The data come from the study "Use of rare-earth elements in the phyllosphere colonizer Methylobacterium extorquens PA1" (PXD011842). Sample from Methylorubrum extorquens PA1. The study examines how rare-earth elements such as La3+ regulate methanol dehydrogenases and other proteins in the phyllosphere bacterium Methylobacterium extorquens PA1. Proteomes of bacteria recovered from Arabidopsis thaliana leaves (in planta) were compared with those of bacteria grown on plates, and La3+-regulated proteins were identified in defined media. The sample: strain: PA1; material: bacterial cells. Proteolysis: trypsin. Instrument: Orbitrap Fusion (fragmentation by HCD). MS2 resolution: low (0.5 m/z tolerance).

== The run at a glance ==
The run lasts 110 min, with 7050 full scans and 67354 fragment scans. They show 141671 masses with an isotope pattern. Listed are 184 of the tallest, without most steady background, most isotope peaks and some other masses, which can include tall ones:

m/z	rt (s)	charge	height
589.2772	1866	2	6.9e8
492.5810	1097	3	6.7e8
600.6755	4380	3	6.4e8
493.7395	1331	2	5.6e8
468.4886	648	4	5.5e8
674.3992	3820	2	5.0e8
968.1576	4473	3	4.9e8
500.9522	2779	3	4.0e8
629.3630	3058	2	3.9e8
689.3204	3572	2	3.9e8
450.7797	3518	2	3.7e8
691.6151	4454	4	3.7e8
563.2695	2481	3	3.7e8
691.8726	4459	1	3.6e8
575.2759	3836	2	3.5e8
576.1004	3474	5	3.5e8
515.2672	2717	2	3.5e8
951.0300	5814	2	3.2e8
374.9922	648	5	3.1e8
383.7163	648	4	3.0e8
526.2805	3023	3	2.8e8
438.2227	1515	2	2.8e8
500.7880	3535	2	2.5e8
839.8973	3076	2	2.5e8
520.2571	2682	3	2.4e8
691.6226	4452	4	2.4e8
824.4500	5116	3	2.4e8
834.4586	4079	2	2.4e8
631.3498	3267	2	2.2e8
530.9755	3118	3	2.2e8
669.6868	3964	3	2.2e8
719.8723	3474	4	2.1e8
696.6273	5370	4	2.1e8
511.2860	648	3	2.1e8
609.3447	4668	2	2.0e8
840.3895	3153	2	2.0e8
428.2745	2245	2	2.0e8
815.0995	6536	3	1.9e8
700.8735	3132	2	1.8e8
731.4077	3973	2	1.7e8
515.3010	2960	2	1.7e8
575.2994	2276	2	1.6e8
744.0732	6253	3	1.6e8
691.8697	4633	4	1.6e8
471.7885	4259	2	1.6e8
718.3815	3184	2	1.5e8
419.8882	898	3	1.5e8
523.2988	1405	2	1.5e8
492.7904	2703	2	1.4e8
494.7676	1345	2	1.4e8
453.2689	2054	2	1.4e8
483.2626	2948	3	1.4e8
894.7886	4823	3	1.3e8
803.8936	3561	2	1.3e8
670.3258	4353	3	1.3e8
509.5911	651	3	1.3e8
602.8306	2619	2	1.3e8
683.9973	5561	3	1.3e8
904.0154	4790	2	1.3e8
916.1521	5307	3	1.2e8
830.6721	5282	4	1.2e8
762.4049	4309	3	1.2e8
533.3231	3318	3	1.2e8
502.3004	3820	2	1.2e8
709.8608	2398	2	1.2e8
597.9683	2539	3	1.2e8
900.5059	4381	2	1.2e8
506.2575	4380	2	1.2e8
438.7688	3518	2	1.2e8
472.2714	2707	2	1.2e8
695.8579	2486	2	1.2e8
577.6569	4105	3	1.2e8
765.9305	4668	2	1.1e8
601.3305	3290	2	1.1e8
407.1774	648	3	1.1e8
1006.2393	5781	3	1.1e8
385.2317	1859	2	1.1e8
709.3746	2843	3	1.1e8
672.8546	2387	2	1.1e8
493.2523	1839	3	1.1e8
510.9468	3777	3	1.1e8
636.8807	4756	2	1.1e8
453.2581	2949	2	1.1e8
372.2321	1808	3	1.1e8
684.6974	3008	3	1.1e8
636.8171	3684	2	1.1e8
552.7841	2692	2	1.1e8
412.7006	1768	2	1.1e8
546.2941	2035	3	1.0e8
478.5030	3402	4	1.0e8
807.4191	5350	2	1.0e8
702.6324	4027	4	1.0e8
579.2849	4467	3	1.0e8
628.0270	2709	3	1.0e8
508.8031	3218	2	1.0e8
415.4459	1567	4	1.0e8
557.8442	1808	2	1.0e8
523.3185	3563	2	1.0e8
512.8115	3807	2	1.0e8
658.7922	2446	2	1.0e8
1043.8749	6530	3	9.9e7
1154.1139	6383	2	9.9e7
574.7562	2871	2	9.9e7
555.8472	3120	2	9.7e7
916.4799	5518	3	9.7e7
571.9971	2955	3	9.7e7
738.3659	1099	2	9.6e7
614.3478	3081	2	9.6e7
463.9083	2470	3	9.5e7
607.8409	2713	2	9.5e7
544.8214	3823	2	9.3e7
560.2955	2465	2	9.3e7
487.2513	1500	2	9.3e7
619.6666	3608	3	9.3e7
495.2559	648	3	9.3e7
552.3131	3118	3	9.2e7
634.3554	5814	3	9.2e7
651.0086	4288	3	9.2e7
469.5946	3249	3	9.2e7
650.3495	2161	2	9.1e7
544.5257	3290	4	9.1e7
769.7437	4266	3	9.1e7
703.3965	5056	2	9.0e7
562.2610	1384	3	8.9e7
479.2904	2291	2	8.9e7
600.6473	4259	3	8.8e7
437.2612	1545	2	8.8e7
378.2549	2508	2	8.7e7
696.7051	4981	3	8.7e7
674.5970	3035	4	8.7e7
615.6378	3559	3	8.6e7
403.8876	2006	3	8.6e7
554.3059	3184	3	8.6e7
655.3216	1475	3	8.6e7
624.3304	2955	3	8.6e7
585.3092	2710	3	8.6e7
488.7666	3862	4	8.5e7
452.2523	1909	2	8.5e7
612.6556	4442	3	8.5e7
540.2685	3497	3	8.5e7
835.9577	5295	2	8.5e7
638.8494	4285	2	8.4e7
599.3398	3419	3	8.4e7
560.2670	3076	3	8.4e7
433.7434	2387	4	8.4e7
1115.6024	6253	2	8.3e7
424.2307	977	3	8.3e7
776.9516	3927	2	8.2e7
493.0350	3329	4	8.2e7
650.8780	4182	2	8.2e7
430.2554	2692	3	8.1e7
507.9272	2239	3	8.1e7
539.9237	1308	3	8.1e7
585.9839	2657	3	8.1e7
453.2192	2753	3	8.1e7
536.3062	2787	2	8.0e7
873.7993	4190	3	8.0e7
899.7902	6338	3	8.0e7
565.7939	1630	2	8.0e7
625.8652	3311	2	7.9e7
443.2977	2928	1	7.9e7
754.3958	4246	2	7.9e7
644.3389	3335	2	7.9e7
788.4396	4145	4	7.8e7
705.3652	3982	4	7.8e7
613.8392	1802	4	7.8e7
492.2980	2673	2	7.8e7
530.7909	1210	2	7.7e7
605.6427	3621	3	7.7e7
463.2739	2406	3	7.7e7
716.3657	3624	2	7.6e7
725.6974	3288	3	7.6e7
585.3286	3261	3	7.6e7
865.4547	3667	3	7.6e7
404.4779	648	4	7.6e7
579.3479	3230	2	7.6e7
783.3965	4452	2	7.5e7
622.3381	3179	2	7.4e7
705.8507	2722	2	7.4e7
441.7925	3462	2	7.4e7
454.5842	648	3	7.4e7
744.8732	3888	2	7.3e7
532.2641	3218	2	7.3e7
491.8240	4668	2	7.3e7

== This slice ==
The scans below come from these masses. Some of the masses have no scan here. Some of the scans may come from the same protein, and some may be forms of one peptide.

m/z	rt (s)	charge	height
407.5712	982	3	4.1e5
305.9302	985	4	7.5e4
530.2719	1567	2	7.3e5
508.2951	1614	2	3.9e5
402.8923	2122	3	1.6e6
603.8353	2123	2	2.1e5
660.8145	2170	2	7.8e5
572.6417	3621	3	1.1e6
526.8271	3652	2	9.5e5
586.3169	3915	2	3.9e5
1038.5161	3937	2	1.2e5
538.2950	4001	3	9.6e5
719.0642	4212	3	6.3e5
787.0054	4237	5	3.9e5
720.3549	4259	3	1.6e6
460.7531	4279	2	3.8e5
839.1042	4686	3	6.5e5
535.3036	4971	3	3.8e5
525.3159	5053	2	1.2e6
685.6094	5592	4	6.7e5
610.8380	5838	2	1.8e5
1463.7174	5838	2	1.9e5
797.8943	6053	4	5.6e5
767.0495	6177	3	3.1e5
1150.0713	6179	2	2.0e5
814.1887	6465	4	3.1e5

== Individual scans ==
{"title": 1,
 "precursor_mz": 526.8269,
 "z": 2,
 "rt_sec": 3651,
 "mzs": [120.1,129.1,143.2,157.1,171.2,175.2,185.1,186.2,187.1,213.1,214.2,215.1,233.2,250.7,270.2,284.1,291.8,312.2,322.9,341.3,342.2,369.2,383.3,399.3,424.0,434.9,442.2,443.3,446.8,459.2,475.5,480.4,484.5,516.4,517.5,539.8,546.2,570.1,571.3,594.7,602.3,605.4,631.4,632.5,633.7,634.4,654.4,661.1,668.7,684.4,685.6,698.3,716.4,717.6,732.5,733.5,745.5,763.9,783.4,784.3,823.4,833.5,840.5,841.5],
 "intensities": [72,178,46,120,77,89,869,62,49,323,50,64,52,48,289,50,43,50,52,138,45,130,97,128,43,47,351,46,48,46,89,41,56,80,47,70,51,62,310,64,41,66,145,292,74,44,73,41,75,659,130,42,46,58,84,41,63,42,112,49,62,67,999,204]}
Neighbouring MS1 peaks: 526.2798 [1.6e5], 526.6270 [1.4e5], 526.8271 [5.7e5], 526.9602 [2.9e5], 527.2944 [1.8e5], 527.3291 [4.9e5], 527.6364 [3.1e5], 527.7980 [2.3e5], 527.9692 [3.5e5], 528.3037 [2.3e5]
Putative IDs:
- VIGVLEGPLR (confidence 0.99)
Labelled peaks:
- y8, 840.5
- a2, 185.1
- y6, 684.4
- y4, 442.2
- b2, 213.1
- y5, 571.3
- b3, 270.2
- y8 13C, 841.5
- a4, 341.3
- y6 13C, 685.6
- b4, 369.2
- y1-H2O, 157.1
- y7, 783.4
- y7-H2O(2+), 383.3
- y1, 175.2
- y7 13C, 784.3
- y4 13C, 443.3

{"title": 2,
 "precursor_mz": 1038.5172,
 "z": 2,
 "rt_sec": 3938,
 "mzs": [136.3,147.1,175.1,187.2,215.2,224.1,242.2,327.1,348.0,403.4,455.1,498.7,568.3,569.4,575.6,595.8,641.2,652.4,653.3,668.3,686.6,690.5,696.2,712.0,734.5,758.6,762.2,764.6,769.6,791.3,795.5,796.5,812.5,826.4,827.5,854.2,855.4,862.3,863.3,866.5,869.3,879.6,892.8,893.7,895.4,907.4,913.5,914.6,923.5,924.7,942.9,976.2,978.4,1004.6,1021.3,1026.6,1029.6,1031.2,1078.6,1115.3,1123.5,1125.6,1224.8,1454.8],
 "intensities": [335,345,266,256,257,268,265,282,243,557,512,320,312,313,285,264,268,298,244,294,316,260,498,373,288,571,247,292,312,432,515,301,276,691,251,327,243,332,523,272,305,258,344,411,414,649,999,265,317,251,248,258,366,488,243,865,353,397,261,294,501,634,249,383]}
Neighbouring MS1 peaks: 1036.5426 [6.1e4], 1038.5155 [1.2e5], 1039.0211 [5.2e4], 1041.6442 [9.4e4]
Putative IDs:
- TLYDETEVVLSGGHSEIAR (confidence 0.99)
Labelled peaks:
- y9, 913.5
- y10, 1026.6
- y8, 826.4
- y11, 1125.6
- y14, 1454.8
- prec-H2O(2+), 1029.6
- imm(Y), 136.3
- a8, 923.5
- y7, 769.6
- y1, 175.1
- y9 13C, 914.6
- b2, 215.2
- a2, 187.2
- y8 13C, 827.5
- y12, 1224.8

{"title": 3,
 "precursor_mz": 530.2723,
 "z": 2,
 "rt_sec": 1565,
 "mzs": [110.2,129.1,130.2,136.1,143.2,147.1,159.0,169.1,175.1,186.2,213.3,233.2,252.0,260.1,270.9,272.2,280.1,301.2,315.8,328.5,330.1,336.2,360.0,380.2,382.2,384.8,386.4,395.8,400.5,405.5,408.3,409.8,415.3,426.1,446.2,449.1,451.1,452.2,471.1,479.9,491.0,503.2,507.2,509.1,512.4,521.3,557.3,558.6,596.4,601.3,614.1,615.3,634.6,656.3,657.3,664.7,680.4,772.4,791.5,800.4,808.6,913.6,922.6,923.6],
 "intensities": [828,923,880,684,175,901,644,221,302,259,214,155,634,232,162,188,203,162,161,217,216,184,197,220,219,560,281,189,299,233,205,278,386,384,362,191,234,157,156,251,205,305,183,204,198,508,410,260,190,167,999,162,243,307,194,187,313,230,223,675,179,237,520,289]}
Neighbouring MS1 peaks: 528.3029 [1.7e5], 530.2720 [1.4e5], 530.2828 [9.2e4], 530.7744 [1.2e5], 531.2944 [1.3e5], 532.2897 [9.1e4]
Putative IDs:
- HNQAYWLK (confidence 0.99)
Labelled peaks:
- b5, 614.1
- y1-H2O, 129.1
- y1, 147.1
- imm(Y), 136.1
- b6, 800.4
- imm(W), 159.0
- b2, 252.0
- y7, 922.6
- prec-H2O(2+), 521.3
- y3, 446.2
- y5, 680.4
- y7 13C, 923.6
- b7, 913.6
- b4, 451.1
- y2, 260.1
- b3, 380.2
- y6, 808.6
- b5 13C, 615.3

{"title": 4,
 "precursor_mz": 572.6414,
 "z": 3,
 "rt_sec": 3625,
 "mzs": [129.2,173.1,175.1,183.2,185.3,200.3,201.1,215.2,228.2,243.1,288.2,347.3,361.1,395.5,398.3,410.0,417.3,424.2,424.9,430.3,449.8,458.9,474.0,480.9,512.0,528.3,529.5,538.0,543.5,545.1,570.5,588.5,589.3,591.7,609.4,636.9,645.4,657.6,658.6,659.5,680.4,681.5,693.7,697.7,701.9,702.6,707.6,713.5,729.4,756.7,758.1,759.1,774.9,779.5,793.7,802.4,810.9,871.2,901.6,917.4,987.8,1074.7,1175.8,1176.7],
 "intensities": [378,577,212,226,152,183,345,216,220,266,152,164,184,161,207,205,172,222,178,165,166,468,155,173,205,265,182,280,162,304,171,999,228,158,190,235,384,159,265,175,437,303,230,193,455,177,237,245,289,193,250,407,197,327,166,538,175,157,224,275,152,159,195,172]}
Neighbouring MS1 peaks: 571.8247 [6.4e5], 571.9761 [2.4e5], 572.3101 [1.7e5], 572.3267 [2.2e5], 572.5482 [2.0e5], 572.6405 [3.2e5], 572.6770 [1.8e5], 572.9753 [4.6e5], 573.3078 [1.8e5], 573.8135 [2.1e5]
Putative IDs:
- LSLNITSAHVATFGER (confidence 0.99)
Labelled peaks:
- y11(2+), 588.5
- a2, 173.1
- y15(2+), 802.4
- y8(2+), 458.9
- y13(2+), 701.9
- y6, 680.4
- b2, 201.1
- y7, 779.5
- b7, 729.4
- y10(2+), 538.0
- b2-H2O, 183.2
- y1, 175.1
- y11, 1175.8
- y5, 609.4
- y3, 361.1
- y11 13C, 1176.7
- y10, 1074.7

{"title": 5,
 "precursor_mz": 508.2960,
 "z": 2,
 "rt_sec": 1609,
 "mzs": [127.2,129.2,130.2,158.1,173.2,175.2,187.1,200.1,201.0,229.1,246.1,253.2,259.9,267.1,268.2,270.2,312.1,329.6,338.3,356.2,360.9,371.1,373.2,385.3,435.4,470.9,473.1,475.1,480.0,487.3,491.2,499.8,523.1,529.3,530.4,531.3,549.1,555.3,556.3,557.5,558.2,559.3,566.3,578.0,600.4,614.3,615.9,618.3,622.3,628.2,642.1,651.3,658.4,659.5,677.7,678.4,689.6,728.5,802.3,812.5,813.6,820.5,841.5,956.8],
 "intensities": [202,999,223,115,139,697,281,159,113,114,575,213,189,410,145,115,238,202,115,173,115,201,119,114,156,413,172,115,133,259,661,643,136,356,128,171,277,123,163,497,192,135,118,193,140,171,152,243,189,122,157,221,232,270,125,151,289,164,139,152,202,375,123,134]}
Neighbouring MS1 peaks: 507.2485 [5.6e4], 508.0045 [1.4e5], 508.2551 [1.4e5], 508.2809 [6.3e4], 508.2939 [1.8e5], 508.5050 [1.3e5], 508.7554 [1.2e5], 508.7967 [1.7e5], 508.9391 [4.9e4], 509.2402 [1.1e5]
Putative IDs: no reliable match

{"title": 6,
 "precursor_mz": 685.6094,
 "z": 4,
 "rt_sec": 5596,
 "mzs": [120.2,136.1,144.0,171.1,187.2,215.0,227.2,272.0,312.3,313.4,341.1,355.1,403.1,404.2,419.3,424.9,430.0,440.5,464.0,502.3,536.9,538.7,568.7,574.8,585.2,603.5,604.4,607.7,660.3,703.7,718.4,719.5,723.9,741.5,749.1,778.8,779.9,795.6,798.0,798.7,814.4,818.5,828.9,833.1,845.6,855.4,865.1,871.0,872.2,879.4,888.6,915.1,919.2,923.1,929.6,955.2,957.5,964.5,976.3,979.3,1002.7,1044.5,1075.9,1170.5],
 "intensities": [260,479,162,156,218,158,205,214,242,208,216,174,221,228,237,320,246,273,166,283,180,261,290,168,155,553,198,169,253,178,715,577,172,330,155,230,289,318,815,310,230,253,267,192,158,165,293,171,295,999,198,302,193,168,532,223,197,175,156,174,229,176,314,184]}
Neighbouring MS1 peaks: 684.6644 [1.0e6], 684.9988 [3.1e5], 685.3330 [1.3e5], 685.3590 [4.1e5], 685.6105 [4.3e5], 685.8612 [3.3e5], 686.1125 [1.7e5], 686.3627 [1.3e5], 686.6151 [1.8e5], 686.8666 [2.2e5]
Putative IDs: no confident match

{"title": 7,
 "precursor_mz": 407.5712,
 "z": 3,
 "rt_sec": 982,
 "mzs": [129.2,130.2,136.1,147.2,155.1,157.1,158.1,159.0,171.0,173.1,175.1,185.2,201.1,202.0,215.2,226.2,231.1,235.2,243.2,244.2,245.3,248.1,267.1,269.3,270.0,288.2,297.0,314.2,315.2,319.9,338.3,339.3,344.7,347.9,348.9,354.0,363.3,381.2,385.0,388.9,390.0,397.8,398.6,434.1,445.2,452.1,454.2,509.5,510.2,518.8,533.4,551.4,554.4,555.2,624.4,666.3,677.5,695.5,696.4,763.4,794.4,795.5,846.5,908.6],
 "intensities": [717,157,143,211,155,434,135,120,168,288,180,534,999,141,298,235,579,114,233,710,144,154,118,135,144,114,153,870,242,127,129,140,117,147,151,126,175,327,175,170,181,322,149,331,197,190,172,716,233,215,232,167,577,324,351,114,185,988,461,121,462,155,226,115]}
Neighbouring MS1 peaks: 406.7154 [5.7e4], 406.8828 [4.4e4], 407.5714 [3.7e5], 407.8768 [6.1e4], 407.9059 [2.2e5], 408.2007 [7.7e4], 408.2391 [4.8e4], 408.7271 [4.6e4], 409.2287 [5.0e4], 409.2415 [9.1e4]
Putative IDs:
- IAELVADKHPK (confidence 0.99)
Labelled peaks:
- y6, 695.5
- b3, 314.2
- y1-H2O, 129.2
- y4, 509.5
- y2, 244.2
- y10(2+), 554.4
- b2, 185.2
- y7, 794.4
- y6 13C, 696.4
- a2, 157.1
- y5, 624.4
- y3, 381.2
- y7(2+), 397.8
- y2-H2O, 226.2
- y9(2+), 518.8
- y1, 147.2
- y3-H2O, 363.3
- y7 13C, 795.5

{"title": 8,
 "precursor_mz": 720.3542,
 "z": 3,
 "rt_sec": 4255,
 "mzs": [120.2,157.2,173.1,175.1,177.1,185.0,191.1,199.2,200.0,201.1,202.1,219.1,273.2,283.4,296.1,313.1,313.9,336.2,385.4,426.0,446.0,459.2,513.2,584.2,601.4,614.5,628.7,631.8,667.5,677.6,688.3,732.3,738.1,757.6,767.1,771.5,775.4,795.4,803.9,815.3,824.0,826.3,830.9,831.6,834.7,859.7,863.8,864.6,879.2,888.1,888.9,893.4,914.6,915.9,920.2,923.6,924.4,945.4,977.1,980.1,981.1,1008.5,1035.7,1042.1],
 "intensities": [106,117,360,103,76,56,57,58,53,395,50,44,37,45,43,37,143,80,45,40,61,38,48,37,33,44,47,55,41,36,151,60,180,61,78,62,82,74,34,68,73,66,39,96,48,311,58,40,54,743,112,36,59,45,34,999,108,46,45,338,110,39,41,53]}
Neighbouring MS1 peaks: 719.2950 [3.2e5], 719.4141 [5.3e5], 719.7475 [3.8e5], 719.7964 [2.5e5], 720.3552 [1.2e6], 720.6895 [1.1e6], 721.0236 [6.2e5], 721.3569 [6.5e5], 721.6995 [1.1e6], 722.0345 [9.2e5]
Putative IDs:
- SLLAGGADVLAWDDNAGSRDR (confidence 0.99)
Labelled peaks:
- y18(2+), 923.6
- y17(2+), 888.1
- b2, 201.1
- a2, 173.1
- y19(2+), 980.1
- y16(2+), 859.7
- y13(2+), 738.1
- y12(2+), 688.3
- b3, 313.9
- y1-H2O, 157.2
- y1, 175.1
- y7, 775.4
- y14(2+), 795.4
- y11(2+), 631.8
- b4, 385.4
- y15(2+), 830.9

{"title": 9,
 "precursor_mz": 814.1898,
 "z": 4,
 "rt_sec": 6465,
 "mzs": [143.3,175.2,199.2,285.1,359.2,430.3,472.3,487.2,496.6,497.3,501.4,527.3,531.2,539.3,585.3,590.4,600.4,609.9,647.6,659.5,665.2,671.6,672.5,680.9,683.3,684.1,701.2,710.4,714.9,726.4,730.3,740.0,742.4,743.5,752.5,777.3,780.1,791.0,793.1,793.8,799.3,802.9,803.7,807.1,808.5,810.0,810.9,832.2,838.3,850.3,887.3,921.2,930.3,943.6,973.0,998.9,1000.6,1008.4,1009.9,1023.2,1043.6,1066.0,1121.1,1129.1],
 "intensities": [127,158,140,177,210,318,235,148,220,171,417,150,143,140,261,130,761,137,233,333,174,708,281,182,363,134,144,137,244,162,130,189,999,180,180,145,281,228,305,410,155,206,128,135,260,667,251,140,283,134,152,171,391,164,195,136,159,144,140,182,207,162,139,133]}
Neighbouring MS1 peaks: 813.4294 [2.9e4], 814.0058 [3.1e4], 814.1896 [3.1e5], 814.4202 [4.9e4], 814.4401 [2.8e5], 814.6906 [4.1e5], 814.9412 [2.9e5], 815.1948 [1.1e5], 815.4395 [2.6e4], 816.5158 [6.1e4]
Putative IDs:
- GPDGAVIAEVSGIQALLGDHNLQNAAAAVAAAIR (confidence 0.99)
Labelled peaks:
- y8, 742.4
- y6, 600.4
- y7, 671.6
- prec-H2O(4+), 810.0
- y5, 501.4
- y4, 430.3
- y7 13C, 672.5
- y3, 359.2
- y8 13C, 743.5
- y1, 175.2
- b21(2+), 1008.4
- y17(2+), 832.2

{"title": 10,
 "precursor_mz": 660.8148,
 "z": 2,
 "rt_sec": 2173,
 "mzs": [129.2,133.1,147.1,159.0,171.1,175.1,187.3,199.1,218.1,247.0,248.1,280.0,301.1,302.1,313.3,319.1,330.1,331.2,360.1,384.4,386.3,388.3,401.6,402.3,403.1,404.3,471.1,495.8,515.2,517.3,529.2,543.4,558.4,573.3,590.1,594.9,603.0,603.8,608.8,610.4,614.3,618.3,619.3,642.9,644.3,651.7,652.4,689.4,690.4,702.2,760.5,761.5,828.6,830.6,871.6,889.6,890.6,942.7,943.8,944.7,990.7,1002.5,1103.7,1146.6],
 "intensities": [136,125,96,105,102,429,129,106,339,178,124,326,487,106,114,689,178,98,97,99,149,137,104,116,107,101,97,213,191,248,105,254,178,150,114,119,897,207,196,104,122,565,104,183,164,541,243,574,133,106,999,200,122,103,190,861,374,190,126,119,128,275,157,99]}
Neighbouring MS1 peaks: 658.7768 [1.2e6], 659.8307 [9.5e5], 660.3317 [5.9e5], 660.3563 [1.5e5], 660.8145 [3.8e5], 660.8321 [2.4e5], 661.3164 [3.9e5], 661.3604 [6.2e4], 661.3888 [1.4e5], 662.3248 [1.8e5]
Putative IDs:
- C[Carbamidomethyl]GTLEAATEAAAR (confidence 0.99)
Labelled peaks:
- y8, 760.5
- y9, 889.6
- b3, 319.1
- y7, 689.4
- y6, 618.3
- prec-H2O(2+), 651.7
- b3-H2O, 301.1
- y1, 175.1
- y9 13C, 890.6
- b2, 218.1
- y10, 1002.5
- b5-H2O or y11-H2O(2+), 543.4
- y5, 517.3
- y8 13C, 761.5
- y11, 1103.7
- y4, 388.3
- y7 13C, 690.4
- a1, 133.1
- b6-H2O, 614.3
- y6 13C, 619.3
- b12, 1146.6

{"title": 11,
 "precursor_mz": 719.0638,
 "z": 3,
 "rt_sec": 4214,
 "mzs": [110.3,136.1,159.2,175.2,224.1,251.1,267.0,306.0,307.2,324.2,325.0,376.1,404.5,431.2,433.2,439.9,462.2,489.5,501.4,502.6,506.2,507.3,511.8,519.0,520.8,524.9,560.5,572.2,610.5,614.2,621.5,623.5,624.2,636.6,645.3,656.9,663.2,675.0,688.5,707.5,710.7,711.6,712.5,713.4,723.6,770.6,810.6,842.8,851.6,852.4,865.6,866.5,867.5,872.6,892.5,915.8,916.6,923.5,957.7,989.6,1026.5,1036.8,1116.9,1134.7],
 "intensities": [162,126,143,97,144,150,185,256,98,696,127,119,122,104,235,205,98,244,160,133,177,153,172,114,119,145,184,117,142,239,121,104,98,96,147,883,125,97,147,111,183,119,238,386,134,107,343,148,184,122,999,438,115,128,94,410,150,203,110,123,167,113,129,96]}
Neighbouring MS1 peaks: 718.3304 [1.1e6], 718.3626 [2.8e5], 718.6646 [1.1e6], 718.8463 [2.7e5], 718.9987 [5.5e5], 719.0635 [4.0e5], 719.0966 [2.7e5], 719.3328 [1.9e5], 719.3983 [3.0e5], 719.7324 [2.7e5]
Putative IDs:
- QKIEPNPAVAAILVTEGGGYK (confidence 0.99)
Labelled peaks:
- prec-H2O(3+), 713.4
- y8, 810.6
- y6(2+), 306.0
- b9(2+), 489.5
- b8(2+), 439.9
- y9, 923.5
- b11(2+), 560.5
- b10(2+), 524.9
- y6, 610.5
- imm(Y), 136.1
- b7(2+), 404.5
- y10(2+), 519.0
- y10, 1036.8
- y14(2+), 675.0

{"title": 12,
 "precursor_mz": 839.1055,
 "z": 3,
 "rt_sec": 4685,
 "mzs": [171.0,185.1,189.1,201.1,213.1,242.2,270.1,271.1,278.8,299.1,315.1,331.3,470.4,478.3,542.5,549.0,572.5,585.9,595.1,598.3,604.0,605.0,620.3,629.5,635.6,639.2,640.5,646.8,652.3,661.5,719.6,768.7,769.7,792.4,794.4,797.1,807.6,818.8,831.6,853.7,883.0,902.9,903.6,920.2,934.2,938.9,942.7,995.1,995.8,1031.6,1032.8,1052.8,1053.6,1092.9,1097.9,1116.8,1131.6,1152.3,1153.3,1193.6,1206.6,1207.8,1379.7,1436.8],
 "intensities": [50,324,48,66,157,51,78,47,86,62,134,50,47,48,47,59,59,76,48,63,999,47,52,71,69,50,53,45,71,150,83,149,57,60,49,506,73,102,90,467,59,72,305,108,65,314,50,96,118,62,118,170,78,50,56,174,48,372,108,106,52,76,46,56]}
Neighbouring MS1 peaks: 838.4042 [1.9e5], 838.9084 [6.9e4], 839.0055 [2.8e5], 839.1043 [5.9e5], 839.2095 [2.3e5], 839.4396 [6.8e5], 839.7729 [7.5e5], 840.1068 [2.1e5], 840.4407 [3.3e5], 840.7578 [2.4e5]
Putative IDs:
- LVAGADLAVIGVDDPYC[Carbamidomethyl]AAIAERR (confidence 0.99)
Labelled peaks:
- y10(2+), 604.0
- y14(2+), 797.1
- y15(2+), 853.7
- y22(2+), 1152.3
- a2, 185.1
- y17(2+), 938.9
- y21(2+), 1116.8
- y19(2+), 1052.8
- b2, 213.1
- y11(2+), 661.5
- y13(2+) or y22(3+), 768.7
- y18(2+), 995.1
- y16(2+), 902.9
- b9-H2O, 792.4
- y12, 1436.8
- b7, 640.5
- y10, 1206.6
- y2, 331.3

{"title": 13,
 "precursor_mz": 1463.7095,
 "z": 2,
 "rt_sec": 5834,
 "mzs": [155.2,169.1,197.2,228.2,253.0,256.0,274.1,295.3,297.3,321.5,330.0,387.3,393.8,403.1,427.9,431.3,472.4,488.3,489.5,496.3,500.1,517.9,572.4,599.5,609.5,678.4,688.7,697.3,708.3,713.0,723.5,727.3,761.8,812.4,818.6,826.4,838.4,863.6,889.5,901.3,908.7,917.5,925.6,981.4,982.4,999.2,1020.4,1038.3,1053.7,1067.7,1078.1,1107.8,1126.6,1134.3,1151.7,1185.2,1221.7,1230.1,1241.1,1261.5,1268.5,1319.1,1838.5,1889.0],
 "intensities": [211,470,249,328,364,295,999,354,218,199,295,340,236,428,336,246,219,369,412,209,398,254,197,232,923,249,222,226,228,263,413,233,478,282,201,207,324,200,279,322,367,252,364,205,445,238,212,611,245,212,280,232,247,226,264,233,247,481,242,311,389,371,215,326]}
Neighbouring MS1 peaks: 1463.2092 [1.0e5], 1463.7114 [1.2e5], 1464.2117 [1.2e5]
Putative IDs:
- ASGTEAPVVLLSPAC[Carbamidomethyl]ASYDQFPNFEVR via the M+1 peak (confidence 0.90)
Labelled peaks:
- y2, 274.1
- b11, 1038.3
- y3, 403.1
- y7, 908.7
- b10, 925.6
- y15(2+), 901.3
- b9, 812.4
- y9, 1151.7
- y22(2+), 1241.1
- b11-H2O, 1020.4

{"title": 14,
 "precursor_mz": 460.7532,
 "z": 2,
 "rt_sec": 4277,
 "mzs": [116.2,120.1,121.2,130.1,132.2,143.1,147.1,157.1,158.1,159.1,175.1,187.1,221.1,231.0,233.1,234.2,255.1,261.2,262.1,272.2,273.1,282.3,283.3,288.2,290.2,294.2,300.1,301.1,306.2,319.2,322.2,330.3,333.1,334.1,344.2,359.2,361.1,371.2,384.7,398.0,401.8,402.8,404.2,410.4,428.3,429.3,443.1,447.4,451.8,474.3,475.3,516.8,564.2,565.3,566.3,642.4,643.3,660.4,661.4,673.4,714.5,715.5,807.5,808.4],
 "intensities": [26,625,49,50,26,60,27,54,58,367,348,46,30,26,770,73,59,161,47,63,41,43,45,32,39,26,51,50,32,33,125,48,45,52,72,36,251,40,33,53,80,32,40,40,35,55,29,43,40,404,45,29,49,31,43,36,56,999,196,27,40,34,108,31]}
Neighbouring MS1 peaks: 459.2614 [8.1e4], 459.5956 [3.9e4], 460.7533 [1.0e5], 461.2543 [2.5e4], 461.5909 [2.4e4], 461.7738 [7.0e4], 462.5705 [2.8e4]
Putative IDs:
- LFWLADR (confidence 0.99)
Labelled peaks:
- y5, 660.4
- a2, 233.1
- imm(F), 120.1
- y4, 474.3
- imm(W), 159.1
- y1, 175.1
- y3, 361.1
- y5 13C, 661.4
- b2, 261.2
- y5-H2O(2+) or y5-NH3(2+), 322.2
- y6, 807.5
- y3-NH3, 344.2
- y2-H2O, 272.2
- y1-NH3, 158.1
- y5-NH3, 643.3
- y1-H2O, 157.1
- y4 13C, 475.3
- y2, 290.2
- y5-H2O, 642.4
- y6 13C, 808.4

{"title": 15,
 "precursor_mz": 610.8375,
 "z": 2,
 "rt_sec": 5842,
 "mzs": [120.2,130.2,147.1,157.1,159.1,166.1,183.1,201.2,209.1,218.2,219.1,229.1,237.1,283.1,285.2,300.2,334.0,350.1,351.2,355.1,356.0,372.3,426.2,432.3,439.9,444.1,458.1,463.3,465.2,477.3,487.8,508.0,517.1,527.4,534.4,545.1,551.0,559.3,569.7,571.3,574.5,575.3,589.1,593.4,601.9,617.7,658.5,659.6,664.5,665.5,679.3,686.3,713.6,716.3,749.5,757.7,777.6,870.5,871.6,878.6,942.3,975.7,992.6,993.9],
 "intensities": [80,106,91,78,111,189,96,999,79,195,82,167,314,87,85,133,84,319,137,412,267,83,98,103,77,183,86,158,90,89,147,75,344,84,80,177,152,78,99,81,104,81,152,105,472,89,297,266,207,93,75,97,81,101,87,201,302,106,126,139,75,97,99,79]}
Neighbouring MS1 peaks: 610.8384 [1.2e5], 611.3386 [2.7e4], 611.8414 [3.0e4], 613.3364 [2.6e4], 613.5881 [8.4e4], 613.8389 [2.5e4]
Putative IDs:
- DLNTLFWIAK (confidence 0.99)
Labelled peaks:
- a2, 201.2
- prec-H2O(2+), 601.9
- y4, 517.1
- y6, 777.6
- y5, 664.5
- y2, 218.2
- b4, 444.1
- b2, 229.1
- y7, 878.6
- imm(W), 159.1
- y1-NH3, 130.2
- y8, 992.6
- b4-H2O, 426.2
- b6-H2O, 686.3
- y5 13C, 665.5
- y1, 147.1
- imm(F), 120.2
- y7(2+), 439.9

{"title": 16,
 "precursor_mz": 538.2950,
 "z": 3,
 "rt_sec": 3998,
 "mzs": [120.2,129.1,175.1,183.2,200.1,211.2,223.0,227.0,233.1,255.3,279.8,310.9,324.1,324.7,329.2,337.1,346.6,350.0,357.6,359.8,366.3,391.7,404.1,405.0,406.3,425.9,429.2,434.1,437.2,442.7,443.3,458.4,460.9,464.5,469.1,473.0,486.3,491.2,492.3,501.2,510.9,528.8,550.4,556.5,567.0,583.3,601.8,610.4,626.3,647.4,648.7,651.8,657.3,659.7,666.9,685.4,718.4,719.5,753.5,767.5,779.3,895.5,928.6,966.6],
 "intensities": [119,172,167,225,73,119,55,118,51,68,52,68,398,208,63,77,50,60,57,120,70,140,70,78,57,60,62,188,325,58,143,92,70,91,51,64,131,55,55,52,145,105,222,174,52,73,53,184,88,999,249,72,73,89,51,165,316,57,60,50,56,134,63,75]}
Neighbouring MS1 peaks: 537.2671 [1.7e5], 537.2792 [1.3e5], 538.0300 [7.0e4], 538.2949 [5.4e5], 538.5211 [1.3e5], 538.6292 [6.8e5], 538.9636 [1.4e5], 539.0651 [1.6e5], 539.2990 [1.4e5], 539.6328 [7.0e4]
Putative IDs:
- AKEGGIEPLAPLFDR (confidence 0.99)
Labelled peaks:
- y5, 647.4
- y5(2+), 324.1
- y3, 437.2
- y6, 718.4
- b2-NH3, 183.2
- y4, 550.4
- b6, 556.5
- y1, 175.1
- b7, 685.4
- b5, 443.3
- b8(2+), 391.7
- b9, 895.5
- y6(2+), 359.8
- imm(F), 120.2
- b10, 966.6
- b2, 200.1
- b3, 329.2
- y8, 928.6
- y6 13C, 719.5

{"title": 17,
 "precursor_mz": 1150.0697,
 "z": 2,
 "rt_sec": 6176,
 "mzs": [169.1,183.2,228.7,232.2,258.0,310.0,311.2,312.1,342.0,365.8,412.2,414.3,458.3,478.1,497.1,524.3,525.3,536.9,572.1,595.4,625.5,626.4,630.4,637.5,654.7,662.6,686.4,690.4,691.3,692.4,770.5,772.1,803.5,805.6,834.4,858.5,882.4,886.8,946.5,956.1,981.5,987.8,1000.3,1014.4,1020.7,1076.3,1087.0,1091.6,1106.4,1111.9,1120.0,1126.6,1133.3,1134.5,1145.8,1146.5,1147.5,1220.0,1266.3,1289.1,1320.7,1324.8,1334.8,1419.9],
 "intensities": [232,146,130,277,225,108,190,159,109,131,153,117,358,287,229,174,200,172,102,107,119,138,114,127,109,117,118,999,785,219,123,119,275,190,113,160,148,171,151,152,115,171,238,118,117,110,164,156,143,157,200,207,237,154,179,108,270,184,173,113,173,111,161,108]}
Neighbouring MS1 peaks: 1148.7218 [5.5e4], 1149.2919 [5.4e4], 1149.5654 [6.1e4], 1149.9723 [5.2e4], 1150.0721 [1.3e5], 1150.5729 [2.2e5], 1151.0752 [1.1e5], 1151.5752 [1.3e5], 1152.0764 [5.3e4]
Putative IDs:
- VTQEPVDLVVMDVALPDMDGR (confidence 0.90)
Labelled peaks:
- y6, 690.4
- b4, 458.3
- y2, 232.2
- y7, 803.5
- b3-H2O, 311.2
- b2-H2O, 183.2
- a6, 626.4
- b9, 981.5

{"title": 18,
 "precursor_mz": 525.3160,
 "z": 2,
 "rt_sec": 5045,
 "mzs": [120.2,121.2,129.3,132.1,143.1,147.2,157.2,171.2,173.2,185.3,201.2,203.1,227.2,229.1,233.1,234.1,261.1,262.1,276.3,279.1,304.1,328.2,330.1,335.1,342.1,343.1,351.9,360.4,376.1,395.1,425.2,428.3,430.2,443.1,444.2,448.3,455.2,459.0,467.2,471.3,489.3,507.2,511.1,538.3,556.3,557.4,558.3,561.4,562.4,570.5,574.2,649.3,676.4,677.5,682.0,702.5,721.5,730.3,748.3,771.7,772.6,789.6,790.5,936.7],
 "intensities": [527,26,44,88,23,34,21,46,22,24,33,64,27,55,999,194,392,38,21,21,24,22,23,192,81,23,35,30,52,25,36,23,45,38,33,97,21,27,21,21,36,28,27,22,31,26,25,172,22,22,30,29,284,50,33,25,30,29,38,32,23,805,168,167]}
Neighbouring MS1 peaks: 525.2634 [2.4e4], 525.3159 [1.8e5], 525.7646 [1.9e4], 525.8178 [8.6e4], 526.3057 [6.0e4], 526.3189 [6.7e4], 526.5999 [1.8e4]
Putative IDs:
- LFLDILTSK (confidence 0.99)
Labelled peaks:
- a2, 233.1
- y7, 789.6
- imm(F), 120.2
- b2, 261.1
- y6, 676.4
- y3, 335.1
- y5, 561.4
- y7 13C, 790.5
- y8, 936.7
- y4, 448.3
- y6 13C, 677.5
- y4-H2O, 430.2
- b4, 489.3
- y1, 147.2
- y5 13C, 562.4
- b4-H2O, 471.3

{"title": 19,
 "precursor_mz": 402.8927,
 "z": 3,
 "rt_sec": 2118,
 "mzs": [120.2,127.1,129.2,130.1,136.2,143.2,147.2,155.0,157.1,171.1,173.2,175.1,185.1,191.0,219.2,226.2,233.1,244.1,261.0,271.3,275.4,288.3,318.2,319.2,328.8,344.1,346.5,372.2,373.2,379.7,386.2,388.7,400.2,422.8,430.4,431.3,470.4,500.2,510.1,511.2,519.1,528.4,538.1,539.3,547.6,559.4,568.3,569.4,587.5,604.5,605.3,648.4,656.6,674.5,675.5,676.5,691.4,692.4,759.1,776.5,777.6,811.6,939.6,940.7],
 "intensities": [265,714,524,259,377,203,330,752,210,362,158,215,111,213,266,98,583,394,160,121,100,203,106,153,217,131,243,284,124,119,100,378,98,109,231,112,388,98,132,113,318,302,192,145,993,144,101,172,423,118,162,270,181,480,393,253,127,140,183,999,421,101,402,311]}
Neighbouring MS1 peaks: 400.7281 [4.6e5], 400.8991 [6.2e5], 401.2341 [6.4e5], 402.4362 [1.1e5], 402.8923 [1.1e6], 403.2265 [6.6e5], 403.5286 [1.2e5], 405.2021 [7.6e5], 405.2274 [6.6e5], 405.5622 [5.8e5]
Putative IDs:
- IGPYTFRPGAK (confidence 0.99)
Labelled peaks:
- y7, 776.5
- y10(2+), 547.6
- y1-H2O, 129.2
- y7 13C, 777.6
- y8, 939.6
- y8(2+), 470.4
- y7(2+), 388.7
- imm(Y), 136.2
- b2, 171.1
- y1, 147.2
- y9(2+), 519.1
- y5, 528.4
- y4, 372.2
- imm(F), 120.2
- a2, 143.2

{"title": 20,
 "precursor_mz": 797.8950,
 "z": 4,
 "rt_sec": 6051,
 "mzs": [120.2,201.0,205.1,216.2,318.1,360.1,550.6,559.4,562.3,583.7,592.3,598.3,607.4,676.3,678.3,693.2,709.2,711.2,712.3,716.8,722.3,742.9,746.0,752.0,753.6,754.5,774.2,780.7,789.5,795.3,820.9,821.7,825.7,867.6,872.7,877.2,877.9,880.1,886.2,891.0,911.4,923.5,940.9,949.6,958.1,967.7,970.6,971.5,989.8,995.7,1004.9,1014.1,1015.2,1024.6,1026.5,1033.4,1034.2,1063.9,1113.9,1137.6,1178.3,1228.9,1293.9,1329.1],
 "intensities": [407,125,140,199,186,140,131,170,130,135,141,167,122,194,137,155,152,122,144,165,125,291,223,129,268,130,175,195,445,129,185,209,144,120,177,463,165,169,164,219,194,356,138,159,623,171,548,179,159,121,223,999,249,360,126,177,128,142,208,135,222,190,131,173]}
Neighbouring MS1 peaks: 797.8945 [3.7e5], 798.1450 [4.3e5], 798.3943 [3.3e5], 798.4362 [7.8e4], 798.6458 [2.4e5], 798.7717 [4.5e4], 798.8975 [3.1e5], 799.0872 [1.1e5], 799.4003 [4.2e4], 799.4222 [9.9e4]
Putative IDs:
- FGLSQAETETVSWLVEHHLLMSMTAQSR (confidence 0.99)
Labelled peaks:
- b17(2+) or y25(3+), 958.1
- y15(2+), 877.2
- imm(F), 120.2
- y9, 1024.6
- y19(3+), 742.9
- y20(2+), 1178.3
- y19(2+), 1113.9
- y17(3+) or y6-NH3, 676.3
- y8, 911.4
- y21(2+), 1228.9
- b3, 318.1
- y23(2+), 1329.1
- y23(3+), 886.2
- y6, 693.2
- y18(3+), 709.2
- b2, 205.1
- y10, 1137.6
- y5, 562.3
- b18(2+), 1026.5
- y26(3+), 995.7

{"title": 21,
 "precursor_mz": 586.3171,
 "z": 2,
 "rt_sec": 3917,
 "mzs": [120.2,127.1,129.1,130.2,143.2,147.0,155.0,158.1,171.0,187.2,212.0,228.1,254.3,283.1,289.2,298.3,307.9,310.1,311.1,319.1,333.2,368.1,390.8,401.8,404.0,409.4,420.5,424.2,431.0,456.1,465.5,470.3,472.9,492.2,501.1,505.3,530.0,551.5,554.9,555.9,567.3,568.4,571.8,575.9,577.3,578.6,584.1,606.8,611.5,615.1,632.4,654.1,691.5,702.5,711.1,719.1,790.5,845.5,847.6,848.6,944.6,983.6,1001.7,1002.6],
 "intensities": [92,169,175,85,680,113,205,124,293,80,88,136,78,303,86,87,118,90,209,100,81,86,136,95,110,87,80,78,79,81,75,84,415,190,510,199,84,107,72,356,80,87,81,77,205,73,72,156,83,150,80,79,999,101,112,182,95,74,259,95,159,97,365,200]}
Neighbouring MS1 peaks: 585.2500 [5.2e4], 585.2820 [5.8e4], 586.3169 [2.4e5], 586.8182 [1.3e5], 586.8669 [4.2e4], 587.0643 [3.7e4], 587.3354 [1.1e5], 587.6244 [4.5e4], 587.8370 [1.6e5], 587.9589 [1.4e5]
Putative IDs:
- AVGPGVWTAWK (confidence 0.99)
Labelled peaks:
- y5, 691.5
- a2, 143.2
- y9(2+), 501.1
- y8(2+), 472.9
- y9, 1001.7
- b2, 171.0
- y7, 847.6
- prec-H2O(2+), 577.3
- y9 13C, 1002.6
- y4, 505.3
- y1-H2O, 129.1
- y8, 944.6
- b3, 228.1
- y1, 147.0
- y9-H2O, 983.6
- y7 13C, 848.6
- y6, 790.5
- y2, 333.2
- y7(2+), 424.2

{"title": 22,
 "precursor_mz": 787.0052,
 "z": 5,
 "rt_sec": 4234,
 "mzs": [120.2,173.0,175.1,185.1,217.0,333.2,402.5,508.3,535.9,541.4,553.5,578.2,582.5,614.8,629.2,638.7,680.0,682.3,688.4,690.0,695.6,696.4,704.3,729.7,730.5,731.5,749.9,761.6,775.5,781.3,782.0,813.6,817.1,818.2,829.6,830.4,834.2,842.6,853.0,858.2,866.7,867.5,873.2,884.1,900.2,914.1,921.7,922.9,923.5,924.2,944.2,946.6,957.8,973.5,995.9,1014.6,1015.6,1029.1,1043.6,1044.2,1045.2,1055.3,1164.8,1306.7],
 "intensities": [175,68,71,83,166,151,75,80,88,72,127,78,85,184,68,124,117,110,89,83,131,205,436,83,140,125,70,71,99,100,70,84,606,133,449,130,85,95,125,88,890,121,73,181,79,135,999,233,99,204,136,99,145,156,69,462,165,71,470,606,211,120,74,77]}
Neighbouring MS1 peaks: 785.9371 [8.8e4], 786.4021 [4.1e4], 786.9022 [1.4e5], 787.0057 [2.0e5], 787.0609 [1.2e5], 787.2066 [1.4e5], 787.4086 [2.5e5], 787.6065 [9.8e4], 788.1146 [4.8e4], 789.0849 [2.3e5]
Putative IDs:
- SNDRDSQVAPHVTPQVIPFPSPTTPQVAFQRDELR via the M+1 peak (confidence 0.90)
Labelled peaks:
- y16(2+), 921.7
- b16(2+), 866.7
- b15(2+), 817.1
- y18(2+) or y28(3+), 1043.6
- y14(2+), 829.6
- b13(2+), 704.3
- y18(3+), 696.4
- imm(F), 120.2
- b9, 973.5
- y12(2+), 730.5
- b17-H2O(2+), 914.1
- y11(2+), 680.0
- y5, 688.4
- b10(2+), 535.9
- b24(3+), 858.2
- b2-NH3, 185.1
- b20(3+), 729.7
- b12, 1306.7
- b7(2+), 402.5
- y15(2+), 873.2
- y1, 175.1

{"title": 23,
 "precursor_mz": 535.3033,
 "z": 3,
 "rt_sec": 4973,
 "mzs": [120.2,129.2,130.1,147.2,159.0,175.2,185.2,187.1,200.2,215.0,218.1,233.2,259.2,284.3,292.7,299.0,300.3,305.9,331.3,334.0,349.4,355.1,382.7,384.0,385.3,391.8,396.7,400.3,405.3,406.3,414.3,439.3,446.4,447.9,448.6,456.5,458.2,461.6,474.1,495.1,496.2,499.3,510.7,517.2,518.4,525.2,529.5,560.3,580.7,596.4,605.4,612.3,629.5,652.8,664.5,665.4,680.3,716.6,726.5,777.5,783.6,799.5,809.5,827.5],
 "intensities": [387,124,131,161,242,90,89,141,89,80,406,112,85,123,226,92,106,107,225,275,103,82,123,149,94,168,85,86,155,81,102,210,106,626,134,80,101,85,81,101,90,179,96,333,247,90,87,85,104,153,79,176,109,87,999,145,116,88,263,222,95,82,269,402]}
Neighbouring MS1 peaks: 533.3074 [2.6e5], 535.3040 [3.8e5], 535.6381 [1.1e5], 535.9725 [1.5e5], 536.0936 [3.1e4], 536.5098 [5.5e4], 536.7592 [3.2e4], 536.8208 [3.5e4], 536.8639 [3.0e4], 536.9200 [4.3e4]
Compared with scan 15, the neutral mass is about 383.23 Da heavier. Shared peaks include scan 15's y1, y2, y4, y5 and y6. Moved by the same mass: scan 15's b2 to 612.3 (b6 here), b4 to 827.5 (b8 here).
Putative IDs:
- GGLRDLNTLFWIAK (confidence 0.99)
Labelled peaks:
- y5, 664.5
- y2, 218.1
- b8, 827.5
- imm(F), 120.2
- y4, 517.2
- b7, 726.5
- imm(W), 159.0
- y3, 331.3
- y6, 777.5
- b5, 499.3
- b6, 612.3
- y1, 147.2
- y5 13C, 665.4
- b8(2+), 414.3
- a3 or y2-H2O, 200.2
- prec-H2O(3+), 529.5

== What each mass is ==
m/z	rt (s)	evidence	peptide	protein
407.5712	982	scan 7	IAELVADKHPK	glnD
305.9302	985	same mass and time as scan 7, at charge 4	IAELVADKHPK	glnD
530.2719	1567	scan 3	HNQAYWLK	glnD
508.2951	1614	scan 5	unlabelled	-
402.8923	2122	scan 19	IGPYTFRPGAK	DNA-binding response regulator (A0A1S1P1B5)
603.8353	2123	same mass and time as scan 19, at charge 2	IGPYTFRPGAK	DNA-binding response regulator (A0A1S1P1B5)
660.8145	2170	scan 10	C[Carbamidomethyl]GTLEAATEAAAR	murD
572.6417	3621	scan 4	LSLNITSAHVATFGER	glnD
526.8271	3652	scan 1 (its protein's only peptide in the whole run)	VIGVLEGPLR	Uncharacterized protein (A0A1P8QVE3) (rests on one peptide)
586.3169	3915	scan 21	AVGPGVWTAWK	glnD
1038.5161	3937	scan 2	TLYDETEVVLSGGHSEIAR	glnD
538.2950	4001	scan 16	AKEGGIEPLAPLFDR	murD
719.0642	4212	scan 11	QKIEPNPAVAAILVTEGGGYK	DNA-binding response regulator (A0A1S1P1B5)
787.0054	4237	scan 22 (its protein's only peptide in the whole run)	SNDRDSQVAPHVTPQVIPFPSPTTPQVAFQRDELR via the M+1 peak	Uncharacterized protein (A0A1P8QVE3) (rests on one peptide)
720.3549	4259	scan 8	SLLAGGADVLAWDDNAGSRDR	murD
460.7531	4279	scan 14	LFWLADR	glnD
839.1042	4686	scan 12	LVAGADLAVIGVDDPYC[Carbamidomethyl]AAIAERR	murD
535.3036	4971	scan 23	GGLRDLNTLFWIAK	glnD
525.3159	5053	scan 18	LFLDILTSK	glnD
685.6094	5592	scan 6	unlabelled	-
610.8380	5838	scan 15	DLNTLFWIAK	glnD
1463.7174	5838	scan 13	ASGTEAPVVLLSPAC[Carbamidomethyl]ASYDQFPNFEVR via the M+1 peak	murD
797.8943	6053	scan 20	FGLSQAETETVSWLVEHHLLMSMTAQSR	glnD
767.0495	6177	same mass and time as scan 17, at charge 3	VTQEPVDLVVMDVALPDMDGR	DNA-binding response regulator (A0A1S1P1B5)
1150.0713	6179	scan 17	VTQEPVDLVVMDVALPDMDGR	DNA-binding response regulator (A0A1S1P1B5)
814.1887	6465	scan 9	GPDGAVIAEVSGIQALLGDHNLQNAAAAVAAAIR	murD

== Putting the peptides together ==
- Scans 1 and 22: 2 peptides of Uncharacterized protein (TK0001_3928, A0A1P8QVE3, Methylorubrum extorquens). These scans cover residues 11-45 and 120-129 of its 131 residues.
- Scans 2, 3, 4, 7, 14, 15, 18, 20, 21 and 23: 10 peptides of Bifunctional uridylyltransferase/uridylyl-removing enzyme (glnD, A0AAX3WG94, Methylorubrum extorquens). These scans cover residues 230-243, 398-404, 437-445, 556-583, 617-627, 633-651, 681-688, 801-811 and 857-872 of its 928 residues.
- Scans 8, 9, 10, 12, 13 and 16: 6 peptides of UDP-N-acetylmuramoylalanine--D-glutamate ligase (murD, B7KU71, Methylorubrum extorquens). These scans cover residues 27-47, 211-234, 262-295, 358-372, 399-411 and 415-441 of its 455 residues.
- Scans 11, 17 and 19: 3 peptides of DNA-binding response regulator (BK022_18935, A0A1S1P1B5, Methylorubrum extorquens). These scans cover residues 45-65, 134-144 and 205-225 of its 228 residues.